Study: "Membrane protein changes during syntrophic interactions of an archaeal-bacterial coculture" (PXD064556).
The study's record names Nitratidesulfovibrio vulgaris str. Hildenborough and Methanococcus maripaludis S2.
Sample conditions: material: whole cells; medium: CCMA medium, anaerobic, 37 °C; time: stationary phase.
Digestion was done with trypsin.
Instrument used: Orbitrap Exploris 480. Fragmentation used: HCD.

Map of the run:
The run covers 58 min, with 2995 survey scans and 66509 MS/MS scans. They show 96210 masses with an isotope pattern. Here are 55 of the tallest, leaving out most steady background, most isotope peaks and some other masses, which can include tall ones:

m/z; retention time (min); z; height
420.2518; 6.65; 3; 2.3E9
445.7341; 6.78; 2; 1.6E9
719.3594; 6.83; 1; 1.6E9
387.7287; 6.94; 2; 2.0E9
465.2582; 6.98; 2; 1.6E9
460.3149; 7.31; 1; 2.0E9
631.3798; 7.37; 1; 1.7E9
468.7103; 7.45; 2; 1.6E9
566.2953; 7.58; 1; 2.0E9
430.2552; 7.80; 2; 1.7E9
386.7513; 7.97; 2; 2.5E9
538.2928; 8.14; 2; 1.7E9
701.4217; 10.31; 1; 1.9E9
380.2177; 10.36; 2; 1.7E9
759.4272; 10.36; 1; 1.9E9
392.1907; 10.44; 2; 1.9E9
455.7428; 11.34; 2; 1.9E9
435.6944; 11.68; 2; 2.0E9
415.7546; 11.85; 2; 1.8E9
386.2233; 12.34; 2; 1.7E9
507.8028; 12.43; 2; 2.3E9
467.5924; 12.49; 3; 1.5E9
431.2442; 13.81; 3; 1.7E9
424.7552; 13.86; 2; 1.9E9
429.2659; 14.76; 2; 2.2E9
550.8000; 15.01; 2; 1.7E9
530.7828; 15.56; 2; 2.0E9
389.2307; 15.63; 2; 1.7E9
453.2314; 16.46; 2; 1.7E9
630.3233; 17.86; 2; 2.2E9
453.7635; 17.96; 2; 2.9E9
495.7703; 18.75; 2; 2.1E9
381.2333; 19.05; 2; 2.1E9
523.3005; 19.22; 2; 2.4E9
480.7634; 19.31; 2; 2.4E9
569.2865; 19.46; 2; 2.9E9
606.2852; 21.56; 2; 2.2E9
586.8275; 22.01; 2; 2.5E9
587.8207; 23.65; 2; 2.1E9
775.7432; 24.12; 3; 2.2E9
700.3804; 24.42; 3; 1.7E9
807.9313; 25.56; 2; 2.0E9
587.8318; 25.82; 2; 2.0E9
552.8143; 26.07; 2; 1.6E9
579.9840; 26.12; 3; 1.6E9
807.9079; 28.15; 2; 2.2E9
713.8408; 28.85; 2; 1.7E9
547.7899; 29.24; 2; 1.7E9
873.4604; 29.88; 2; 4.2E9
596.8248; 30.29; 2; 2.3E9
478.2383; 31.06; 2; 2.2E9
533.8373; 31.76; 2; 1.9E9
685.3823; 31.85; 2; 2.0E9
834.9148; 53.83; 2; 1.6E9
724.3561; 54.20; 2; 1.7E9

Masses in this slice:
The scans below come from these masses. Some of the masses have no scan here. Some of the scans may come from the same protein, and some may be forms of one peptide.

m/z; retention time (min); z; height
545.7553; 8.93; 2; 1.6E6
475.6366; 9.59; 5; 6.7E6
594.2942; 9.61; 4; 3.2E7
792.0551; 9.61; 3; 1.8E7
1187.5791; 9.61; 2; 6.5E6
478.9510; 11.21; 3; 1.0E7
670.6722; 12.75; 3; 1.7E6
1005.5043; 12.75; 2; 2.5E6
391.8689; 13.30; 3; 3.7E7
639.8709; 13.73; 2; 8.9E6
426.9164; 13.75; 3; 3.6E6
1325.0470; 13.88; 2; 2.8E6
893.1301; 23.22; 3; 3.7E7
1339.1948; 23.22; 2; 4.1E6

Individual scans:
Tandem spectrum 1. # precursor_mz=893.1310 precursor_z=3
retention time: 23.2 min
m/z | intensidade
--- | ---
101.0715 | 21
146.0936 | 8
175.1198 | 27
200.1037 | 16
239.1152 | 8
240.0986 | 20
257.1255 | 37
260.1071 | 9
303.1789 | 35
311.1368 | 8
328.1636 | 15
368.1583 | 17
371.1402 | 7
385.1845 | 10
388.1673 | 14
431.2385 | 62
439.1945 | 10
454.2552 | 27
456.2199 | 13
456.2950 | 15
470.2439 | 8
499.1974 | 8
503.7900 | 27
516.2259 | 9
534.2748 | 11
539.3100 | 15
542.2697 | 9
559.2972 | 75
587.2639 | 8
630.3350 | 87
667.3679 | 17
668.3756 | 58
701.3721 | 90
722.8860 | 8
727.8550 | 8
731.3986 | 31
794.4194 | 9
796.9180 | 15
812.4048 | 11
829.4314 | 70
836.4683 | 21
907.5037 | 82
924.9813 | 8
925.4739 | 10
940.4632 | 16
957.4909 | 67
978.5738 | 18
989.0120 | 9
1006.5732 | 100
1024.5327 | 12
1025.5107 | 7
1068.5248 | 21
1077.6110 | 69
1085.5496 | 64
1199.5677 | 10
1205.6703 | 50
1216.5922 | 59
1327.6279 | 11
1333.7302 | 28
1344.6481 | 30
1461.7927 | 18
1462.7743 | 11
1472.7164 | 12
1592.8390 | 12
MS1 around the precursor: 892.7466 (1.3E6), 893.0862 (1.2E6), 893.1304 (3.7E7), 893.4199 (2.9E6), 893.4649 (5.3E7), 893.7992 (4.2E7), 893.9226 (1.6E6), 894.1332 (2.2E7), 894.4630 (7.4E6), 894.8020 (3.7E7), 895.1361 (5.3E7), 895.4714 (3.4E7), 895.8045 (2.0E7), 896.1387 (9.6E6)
Proposed sequence: VISRPDPAAVAQQQMQQQAAQQQR (confident, 99%)
Fragment matches:
m/z 1006.5732: b10
m/z 701.3721: y6
m/z 630.3350: y5
m/z 907.5037: b9
m/z 559.2972: y4
m/z 829.4314: y7
m/z 1077.6110: b11
m/z 957.4909: y8
m/z 1085.5496: y9
m/z 431.2385: y3
m/z 1216.5922: y10
m/z 668.3756: b6
m/z 1205.6703: b12
m/z 257.1255: int. QQ
m/z 303.1789: y2
m/z 731.3986: b14++
m/z 1344.6481: y11
m/z 1333.7302: b13
m/z 454.2552: b9++
m/z 175.1198: y1
m/z 503.7900: b10++
m/z 836.4683: b8
m/z 1068.5248: y9-NH3
m/z 101.0715: Imm-Q
m/z 1461.7927: b14
m/z 978.5738: a10
m/z 667.3679: b13++
m/z 940.4632: y8-NH3
m/z 200.1037: int. AQ
m/z 539.3100: b11++
m/z 456.2950: b4
m/z 796.9180: b15++
m/z 328.1636: int. AQQ
m/z 388.1673: int. QQM
m/z 456.2199: int. SRPD
m/z 1472.7164: y12
m/z 1024.5327: b19++
m/z 1592.8390: b15
m/z 812.4048: y7-NH3
m/z 1327.6279: y11-NH3
m/z 385.1845: int. QQQ
m/z 1199.5677: y10-NH3
m/z 516.2259: int. QQQM
m/z 989.0120: b18++
m/z 260.1071: int. QM
m/z 542.2697: y4-NH3
m/z 722.8860: b14-NH3++
m/z 924.9813: b17++

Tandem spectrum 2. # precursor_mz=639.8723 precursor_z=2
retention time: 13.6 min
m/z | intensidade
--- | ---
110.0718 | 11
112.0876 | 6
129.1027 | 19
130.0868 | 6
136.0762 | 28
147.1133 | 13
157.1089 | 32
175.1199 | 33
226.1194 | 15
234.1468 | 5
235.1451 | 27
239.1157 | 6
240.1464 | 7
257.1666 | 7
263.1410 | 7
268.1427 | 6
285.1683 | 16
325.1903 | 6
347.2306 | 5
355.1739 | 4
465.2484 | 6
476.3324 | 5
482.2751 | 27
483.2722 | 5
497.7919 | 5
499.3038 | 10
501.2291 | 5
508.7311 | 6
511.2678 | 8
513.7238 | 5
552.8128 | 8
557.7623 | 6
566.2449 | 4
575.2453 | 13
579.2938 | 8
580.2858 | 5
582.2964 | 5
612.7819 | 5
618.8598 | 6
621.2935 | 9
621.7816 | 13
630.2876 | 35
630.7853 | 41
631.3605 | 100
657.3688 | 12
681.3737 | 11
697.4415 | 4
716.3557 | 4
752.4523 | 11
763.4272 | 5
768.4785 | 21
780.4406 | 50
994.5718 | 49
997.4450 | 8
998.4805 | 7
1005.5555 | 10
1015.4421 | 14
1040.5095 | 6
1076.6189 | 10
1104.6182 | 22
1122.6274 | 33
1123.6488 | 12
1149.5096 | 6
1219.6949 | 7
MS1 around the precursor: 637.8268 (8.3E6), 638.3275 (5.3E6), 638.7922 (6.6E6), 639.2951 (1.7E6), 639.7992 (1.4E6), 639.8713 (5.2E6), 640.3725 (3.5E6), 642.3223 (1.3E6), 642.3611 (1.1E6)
Proposed sequence: RQPEAVVPQVR (confident, 99%)
Fragment matches:
m/z 631.3605: precursor-NH3++
m/z 780.4406: b7
m/z 994.5718: y9
m/z 175.1199: y1
m/z 1122.6274: y10
m/z 157.1089: y1-H2O
m/z 482.2751: y4-NH3
m/z 1104.6182: b10
m/z 768.4785: y7
m/z 285.1683: b2
m/z 226.1194: int. QP
m/z 681.3737: b6
m/z 499.3038: y4
m/z 1005.5555: b9
m/z 511.2678: b4
m/z 552.8128: b10++
m/z 257.1666: y2-NH3
m/z 268.1427: b2-NH3
m/z 325.1903: int. VPQ
m/z 112.0876: Imm-R-NH3
m/z 763.4272: b7-NH3
m/z 582.2964: b5
m/z 483.2722: a4
m/z 497.7919: y9++
m/z 697.4415: y6

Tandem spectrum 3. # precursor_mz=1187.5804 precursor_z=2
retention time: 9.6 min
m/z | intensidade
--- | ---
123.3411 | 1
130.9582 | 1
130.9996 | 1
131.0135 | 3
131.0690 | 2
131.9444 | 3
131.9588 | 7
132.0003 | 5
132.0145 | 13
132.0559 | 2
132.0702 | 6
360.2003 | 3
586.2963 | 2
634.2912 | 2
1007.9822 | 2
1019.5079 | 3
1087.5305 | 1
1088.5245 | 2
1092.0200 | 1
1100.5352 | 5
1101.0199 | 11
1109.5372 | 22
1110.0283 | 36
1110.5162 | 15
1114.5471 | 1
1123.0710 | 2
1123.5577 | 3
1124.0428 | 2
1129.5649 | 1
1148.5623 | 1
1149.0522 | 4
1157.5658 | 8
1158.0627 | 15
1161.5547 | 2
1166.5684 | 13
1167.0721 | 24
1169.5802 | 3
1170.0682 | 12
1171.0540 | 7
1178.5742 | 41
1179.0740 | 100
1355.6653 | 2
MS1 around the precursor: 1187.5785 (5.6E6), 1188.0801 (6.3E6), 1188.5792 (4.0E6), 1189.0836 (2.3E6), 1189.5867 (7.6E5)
Proposed sequence: EAGGYRPGGQRPEGGYRPEGQR (fairly confident, 90%)
Fragment matches:
m/z 1179.0740: precursor-NH3++
m/z 1178.5742: precursor-H2O++
m/z 1100.5352: b21++
m/z 360.2003: y3
m/z 1019.5079: y9
m/z 1007.9822: b19++
m/z 1355.6653: b13
m/z 1123.0710: y21++
m/z 634.2912: b6
m/z 586.2963: y5
m/z 1148.5623: y10
m/z 1114.5471: y21-NH3++
m/z 1087.5305: y20++
m/z 1129.5649: b11
m/z 1092.0200: b21-NH3++

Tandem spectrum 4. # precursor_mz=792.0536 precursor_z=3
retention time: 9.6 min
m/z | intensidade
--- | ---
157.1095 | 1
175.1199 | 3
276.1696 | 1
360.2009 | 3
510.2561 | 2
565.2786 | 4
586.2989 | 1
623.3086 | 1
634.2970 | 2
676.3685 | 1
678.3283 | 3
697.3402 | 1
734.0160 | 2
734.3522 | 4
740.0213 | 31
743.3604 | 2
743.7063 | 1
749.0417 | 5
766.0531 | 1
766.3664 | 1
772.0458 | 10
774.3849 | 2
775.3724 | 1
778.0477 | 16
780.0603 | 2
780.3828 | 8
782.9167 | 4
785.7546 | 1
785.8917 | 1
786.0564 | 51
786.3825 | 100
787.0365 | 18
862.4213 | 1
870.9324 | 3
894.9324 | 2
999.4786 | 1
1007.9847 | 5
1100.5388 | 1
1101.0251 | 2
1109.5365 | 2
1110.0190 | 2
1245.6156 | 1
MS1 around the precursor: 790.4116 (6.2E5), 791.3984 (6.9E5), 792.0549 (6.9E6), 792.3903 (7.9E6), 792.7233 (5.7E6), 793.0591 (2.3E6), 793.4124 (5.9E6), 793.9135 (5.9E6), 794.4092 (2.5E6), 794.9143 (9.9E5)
Same neutral mass as scan 3, at another charge and at about the same time. Shared peaks include scan 3's b6, b19++, b21++, y3 and y5.
Proposed sequence: EAGGYRPGGQRPEGGYRPEGQR (fairly confident, 90%)
Fragment matches:
m/z 786.3825: precursor-NH3+++
m/z 786.0564: precursor-H2O+++
m/z 749.0417: y21+++
m/z 1007.9847: b19++
m/z 565.2786: b11++
m/z 678.3283: b13++
m/z 360.2009: y3
m/z 870.9324: y16++
m/z 175.1199: y1
m/z 510.2561: y9++
m/z 634.2970: b6
m/z 894.9324: b17++
m/z 586.2989: y5
m/z 623.3086: y11++
m/z 1100.5388: b21++
m/z 862.4213: y16-NH3++
m/z 1245.6156: y11
m/z 999.4786: b19-NH3++
m/z 157.1095: y1-H2O

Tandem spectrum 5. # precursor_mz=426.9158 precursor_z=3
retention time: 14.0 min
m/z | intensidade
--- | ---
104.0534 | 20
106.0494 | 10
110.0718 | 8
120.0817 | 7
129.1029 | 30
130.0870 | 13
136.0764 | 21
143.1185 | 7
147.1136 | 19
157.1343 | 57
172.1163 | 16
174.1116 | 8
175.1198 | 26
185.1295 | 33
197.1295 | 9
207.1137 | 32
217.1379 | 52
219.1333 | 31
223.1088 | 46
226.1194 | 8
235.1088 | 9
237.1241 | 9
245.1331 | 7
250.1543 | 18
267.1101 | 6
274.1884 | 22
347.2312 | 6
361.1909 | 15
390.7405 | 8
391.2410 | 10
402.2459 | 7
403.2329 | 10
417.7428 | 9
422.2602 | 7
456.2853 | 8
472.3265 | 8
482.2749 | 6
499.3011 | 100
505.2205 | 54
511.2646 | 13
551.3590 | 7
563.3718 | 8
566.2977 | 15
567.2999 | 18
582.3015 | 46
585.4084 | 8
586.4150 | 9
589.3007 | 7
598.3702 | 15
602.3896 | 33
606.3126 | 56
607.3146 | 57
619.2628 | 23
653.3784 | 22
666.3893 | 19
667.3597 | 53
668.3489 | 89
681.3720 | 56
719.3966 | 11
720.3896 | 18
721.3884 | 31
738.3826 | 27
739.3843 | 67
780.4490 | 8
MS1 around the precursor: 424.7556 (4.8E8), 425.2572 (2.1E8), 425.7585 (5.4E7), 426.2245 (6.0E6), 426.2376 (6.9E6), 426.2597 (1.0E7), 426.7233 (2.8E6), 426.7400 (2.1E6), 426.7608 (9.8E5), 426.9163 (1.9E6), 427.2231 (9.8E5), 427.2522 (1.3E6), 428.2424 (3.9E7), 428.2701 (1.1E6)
Same neutral mass as scan 2, at another charge and at about the same time. The peaks in common include that scan's b4, b5, b6, y1 and y4.
Proposed sequence: RQPEAVVPQVR (confident, 99%)
Fragment matches:
m/z 499.3011: y4
m/z 681.3720: b6
m/z 582.3015: b5
m/z 175.1198: y1
m/z 274.1884: y2
m/z 653.3784: a6
m/z 250.1543: y4++
m/z 598.3702: y5
m/z 511.2646: b4
m/z 402.2459: y3
m/z 482.2749: y4-NH3

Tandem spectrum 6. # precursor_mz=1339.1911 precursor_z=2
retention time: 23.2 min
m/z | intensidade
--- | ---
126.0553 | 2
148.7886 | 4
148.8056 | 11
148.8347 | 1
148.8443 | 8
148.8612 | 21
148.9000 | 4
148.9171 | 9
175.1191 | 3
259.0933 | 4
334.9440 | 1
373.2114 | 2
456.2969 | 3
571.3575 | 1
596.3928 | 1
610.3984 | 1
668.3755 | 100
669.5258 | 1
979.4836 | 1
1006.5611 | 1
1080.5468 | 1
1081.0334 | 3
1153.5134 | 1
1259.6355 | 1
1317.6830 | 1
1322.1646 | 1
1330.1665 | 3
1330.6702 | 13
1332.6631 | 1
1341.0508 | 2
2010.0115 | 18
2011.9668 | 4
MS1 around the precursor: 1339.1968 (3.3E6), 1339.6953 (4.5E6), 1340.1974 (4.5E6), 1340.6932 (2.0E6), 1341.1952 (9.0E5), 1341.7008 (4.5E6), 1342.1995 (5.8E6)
The same neutral mass as scan 1, at another charge and at about the same time. Recurring here: scan 1's b4, b6, b10 and y1.
Proposed sequence: VISRPDPAAVAQQQMQQQAAQQQR (tentative, 60%); else something else (tentative, 40%)
Fragment matches:
m/z 668.3755: b6
m/z 2010.0115: y18
m/z 1330.6702: precursor-NH3++
m/z 456.2969: b4
m/z 1330.1665: precursor-H2O++
m/z 175.1191: y1
m/z 1006.5611: b10

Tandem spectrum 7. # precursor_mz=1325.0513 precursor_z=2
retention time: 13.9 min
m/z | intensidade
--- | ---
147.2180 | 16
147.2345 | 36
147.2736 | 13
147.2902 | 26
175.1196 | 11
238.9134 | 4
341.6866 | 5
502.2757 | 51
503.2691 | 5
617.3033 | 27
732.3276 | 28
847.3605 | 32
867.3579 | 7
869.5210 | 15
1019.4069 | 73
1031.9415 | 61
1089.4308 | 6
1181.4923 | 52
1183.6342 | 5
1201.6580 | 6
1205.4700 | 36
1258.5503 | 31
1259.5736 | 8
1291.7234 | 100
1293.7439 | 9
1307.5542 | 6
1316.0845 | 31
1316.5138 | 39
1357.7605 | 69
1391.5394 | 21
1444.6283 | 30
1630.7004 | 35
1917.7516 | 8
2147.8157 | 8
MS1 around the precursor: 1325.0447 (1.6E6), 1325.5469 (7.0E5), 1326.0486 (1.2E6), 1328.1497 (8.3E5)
Proposed sequence: SAEPSDTVERADADADGDDDDAQQR (confident, 99%)
Fragment matches:
m/z 1019.4069: y9
m/z 1031.9415: y19++
m/z 1181.4923: y22++
m/z 502.2757: y4
m/z 1316.5138: precursor-NH3++
m/z 1205.4700: y11
m/z 1630.7004: b16
m/z 847.3605: y7
m/z 1258.5503: b12
m/z 1444.6283: b14
m/z 732.3276: y6
m/z 617.3033: y5
m/z 1391.5394: y13
m/z 175.1196: y1
m/z 1917.7516: b19
m/z 2147.8157: b21
m/z 867.3579: y16++
m/z 1089.4308: y20++

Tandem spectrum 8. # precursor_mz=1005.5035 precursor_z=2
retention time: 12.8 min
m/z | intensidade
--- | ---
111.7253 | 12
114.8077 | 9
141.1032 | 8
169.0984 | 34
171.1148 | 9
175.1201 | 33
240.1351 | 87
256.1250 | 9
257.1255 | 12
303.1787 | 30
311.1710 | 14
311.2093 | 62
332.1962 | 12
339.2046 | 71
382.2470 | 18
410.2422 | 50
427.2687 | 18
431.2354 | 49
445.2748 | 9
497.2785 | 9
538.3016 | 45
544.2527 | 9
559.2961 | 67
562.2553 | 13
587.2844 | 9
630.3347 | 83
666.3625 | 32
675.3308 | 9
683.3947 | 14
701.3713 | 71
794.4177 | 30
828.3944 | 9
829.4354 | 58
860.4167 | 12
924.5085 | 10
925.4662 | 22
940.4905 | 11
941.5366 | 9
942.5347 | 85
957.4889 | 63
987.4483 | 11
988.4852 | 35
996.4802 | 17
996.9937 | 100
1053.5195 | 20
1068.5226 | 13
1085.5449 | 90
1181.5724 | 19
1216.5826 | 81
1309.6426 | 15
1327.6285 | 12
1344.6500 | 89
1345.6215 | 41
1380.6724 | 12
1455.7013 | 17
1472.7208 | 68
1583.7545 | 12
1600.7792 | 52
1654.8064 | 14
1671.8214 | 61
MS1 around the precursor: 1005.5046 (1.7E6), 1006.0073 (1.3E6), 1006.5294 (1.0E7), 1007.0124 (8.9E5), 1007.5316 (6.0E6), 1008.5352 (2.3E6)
Against scan 1, the neutral mass is about 667.38 Da lighter. The peaks in common include scan 1's y5, y6, y7, y8, y9, y10, y11 and y12. Shifted by that mass: scan 1's b11 to 410.2422 (b5 here), b12 to 538.3016 (b6 here), b13 to 666.3625 (b7 here), b14 to 794.4177 (b8 here), b15 to 925.4662 (b9 here).
Proposed sequence: PAAVAQQQMQQQAAQQQR (confident, 99%)
Fragment matches:
m/z 996.9937: precursor-NH3++
m/z 1085.5449: y9
m/z 1344.6500: y11
m/z 240.1351: b3
m/z 630.3347: y5
m/z 1216.5826: y10
m/z 339.2046: b4
m/z 701.3713: y6
m/z 1472.7208: y12
m/z 559.2961: y4
m/z 957.4889: y8
m/z 311.2093: a4
m/z 1671.8214: y14
m/z 829.4354: y7
m/z 1600.7792: y13
m/z 410.2422: b5
m/z 431.2354: y3
m/z 538.3016: b6
m/z 169.0984: b2
m/z 175.1201: y1
m/z 666.3625: b7
m/z 794.4177: b8
m/z 303.1787: y2
m/z 925.4662: b9
m/z 1053.5195: b10
m/z 1181.5724: b11
m/z 382.2470: a5
m/z 1455.7013: y12-NH3
m/z 1309.6426: b12
m/z 1068.5226: y9-NH3
m/z 1583.7545: y13-NH3
m/z 257.1255: int. QQ
m/z 1380.6724: b13
m/z 1327.6285: y11-NH3
m/z 171.1148: int. AV
m/z 141.1032: a2

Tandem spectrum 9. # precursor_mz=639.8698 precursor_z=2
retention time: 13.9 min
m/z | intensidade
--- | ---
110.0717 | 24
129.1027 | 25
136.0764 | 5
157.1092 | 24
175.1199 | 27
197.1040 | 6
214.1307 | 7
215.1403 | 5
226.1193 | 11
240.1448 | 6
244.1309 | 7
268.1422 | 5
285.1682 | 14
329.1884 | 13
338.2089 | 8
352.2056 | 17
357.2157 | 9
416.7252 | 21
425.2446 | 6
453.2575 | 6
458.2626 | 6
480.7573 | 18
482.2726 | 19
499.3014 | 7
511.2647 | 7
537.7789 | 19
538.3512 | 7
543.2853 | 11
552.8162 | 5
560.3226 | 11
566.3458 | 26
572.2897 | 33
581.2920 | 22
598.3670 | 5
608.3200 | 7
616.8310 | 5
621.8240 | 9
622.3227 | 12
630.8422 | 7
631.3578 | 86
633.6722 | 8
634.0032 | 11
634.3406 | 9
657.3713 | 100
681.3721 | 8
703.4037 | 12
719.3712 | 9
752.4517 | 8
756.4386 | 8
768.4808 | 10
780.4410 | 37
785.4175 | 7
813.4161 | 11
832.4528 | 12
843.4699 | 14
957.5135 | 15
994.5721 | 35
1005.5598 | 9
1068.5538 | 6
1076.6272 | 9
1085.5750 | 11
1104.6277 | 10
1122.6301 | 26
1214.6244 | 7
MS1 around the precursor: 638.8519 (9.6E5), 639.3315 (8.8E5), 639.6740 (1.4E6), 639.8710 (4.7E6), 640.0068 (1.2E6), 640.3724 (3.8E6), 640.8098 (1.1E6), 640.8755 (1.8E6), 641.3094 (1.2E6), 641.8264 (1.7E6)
The same neutral mass as scan 5, in a different charge state and at about the same time. Shared peaks include scan 5's b4, b6, y1, y4 and y5.
Proposed sequence: RQPEAVVPQVR (confident, 99%)
Fragment matches:
m/z 631.3578: precursor-NH3++
m/z 780.4410: b7
m/z 994.5721: y9
m/z 175.1199: y1
m/z 1122.6301: y10
m/z 157.1092: y1-H2O
m/z 482.2726: y4-NH3
m/z 285.1682: b2
m/z 1104.6277: b10
m/z 768.4808: y7
m/z 1076.6272: a10
m/z 1005.5598: b9
m/z 681.3721: b6
m/z 511.2647: b4
m/z 499.3014: y4
m/z 552.8162: b10++
m/z 598.3670: y5
m/z 268.1422: b2-NH3
Looks chimeric with: GRPAAIHEQNSVPGLTNR (3+), giving b2 214.1307, b5 453.2575, b6 566.3458, y6 657.3713, b7 703.4037, y7 756.4386, b8 832.4528, y8 843.4699, y9 957.5135, y10 1085.5750, y11 1214.6244

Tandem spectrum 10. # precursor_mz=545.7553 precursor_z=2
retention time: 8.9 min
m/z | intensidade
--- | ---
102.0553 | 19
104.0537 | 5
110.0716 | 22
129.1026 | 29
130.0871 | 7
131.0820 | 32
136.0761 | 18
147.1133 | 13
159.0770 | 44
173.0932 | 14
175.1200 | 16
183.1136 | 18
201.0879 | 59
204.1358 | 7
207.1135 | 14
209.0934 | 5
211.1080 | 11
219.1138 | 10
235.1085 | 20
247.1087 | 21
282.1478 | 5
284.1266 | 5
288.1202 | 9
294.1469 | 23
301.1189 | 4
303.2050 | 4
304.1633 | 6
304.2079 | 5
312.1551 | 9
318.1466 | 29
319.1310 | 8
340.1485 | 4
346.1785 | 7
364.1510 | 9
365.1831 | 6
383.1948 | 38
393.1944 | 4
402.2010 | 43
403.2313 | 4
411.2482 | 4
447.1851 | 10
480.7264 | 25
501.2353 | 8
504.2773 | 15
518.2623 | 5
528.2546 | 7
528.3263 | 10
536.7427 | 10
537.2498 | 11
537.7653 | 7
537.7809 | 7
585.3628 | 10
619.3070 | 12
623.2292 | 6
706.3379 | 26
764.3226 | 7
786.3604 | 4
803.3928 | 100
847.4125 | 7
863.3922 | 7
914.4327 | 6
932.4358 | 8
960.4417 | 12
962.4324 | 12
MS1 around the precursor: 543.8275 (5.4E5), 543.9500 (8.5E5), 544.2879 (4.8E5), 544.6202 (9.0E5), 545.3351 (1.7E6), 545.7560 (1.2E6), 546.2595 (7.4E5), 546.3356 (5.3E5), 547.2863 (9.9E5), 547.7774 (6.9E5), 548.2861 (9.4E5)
Proposed sequence: SAEPSDTVER (confident, 99%)
Fragment matches:
m/z 803.3928: y7
m/z 159.0770: b2
m/z 402.2010: y7++
m/z 131.0820: a2
m/z 706.3379: y6
m/z 102.0553: Imm-E
m/z 175.1200: y1
m/z 504.2773: y4
m/z 619.3070: y5
m/z 288.1202: b3
m/z 932.4358: y8
m/z 304.1633: y2
m/z 914.4327: y8-H2O
m/z 393.1944: y7-H2O++
m/z 786.3604: y7-NH3
m/z 403.2313: y3

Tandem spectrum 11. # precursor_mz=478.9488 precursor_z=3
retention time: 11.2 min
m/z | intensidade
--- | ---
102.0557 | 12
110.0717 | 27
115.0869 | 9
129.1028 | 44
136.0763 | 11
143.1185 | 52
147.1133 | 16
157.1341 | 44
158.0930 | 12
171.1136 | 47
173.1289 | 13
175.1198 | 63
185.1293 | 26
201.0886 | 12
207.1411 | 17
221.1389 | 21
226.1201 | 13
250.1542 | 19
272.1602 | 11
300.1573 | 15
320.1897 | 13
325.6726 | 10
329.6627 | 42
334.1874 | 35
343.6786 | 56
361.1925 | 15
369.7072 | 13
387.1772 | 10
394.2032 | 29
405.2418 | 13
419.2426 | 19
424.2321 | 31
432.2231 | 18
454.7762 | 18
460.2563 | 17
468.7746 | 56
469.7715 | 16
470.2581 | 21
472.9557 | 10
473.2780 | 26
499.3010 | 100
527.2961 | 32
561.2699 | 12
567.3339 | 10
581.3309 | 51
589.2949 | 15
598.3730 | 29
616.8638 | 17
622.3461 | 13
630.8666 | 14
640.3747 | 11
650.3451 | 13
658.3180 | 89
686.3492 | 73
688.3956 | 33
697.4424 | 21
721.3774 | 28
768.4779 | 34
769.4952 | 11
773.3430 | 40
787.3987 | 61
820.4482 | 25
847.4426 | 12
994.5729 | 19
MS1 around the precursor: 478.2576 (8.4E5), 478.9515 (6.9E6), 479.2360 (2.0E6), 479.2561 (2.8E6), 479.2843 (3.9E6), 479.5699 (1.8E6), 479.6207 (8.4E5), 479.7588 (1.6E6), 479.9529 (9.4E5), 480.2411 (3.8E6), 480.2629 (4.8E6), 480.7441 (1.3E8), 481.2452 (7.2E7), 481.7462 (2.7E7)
Relative to scan 2, this peptide measures about 156.09 Da heavier. Shared peaks include scan 2's y1, y4, y6, y7 and y9. Shifted by that mass, divided by the ion's charge: that scan's b10++ to 630.8666 (b11++ here).
Proposed sequence: RRQPEAVVPQVR (confident, 99%)
Fragment matches:
m/z 499.3010: y4
m/z 175.1198: y1
m/z 468.7746: b8++
m/z 581.3309: b10++
m/z 334.1874: b5++
m/z 768.4779: y7
m/z 598.3730: y5
m/z 721.3774: b6-NH3
m/z 473.2780: precursor-NH3+++
m/z 820.4482: b7-NH3
m/z 221.1389: b3++
m/z 697.4424: y6
m/z 419.2426: b7++
m/z 994.5729: y9
m/z 250.1542: y4++
m/z 361.1925: b6-NH3++
m/z 300.1573: int. EAV
m/z 630.8666: b11++
m/z 650.3451: b5-NH3
m/z 369.7072: b6++
m/z 622.3461: b11-NH3++
m/z 158.0930: y1-NH3
m/z 102.0557: Imm-E
m/z 325.6726: b5-NH3++

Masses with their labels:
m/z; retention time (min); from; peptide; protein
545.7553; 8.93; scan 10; SAEPSDTVER; infB
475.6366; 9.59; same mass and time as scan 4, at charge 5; EAGGYRPGGQRPEGGYRPEGQR; infB
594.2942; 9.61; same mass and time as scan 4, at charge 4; EAGGYRPGGQRPEGGYRPEGQR; infB
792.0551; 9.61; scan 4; EAGGYRPGGQRPEGGYRPEGQR; infB
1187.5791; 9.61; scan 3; EAGGYRPGGQRPEGGYRPEGQR; infB
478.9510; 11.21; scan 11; RRQPEAVVPQVR; infB
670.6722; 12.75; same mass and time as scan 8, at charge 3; PAAVAQQQMQQQAAQQQR; infB
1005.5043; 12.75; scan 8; PAAVAQQQMQQQAAQQQR; infB
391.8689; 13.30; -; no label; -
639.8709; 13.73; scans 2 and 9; RQPEAVVPQVR; infB
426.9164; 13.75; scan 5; RQPEAVVPQVR; infB
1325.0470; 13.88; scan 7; SAEPSDTVERADADADGDDDDAQQR; infB
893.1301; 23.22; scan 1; VISRPDPAAVAQQQMQQQAAQQQR; infB
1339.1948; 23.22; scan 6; VISRPDPAAVAQQQMQQQAAQQQR (uncertain); infB, if the peptide is right

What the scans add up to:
- Scans 1, 2, 3, 4, 5, 7, 8, 9, 10 and 11: 7 peptides of Translation initiation factor IF-2 (infB, Q72ER1, Nitratidesulfovibrio vulgaris). These scans cover residues 227-251 and 257-314 of its 1079 residues. Scan 6 may belong here too.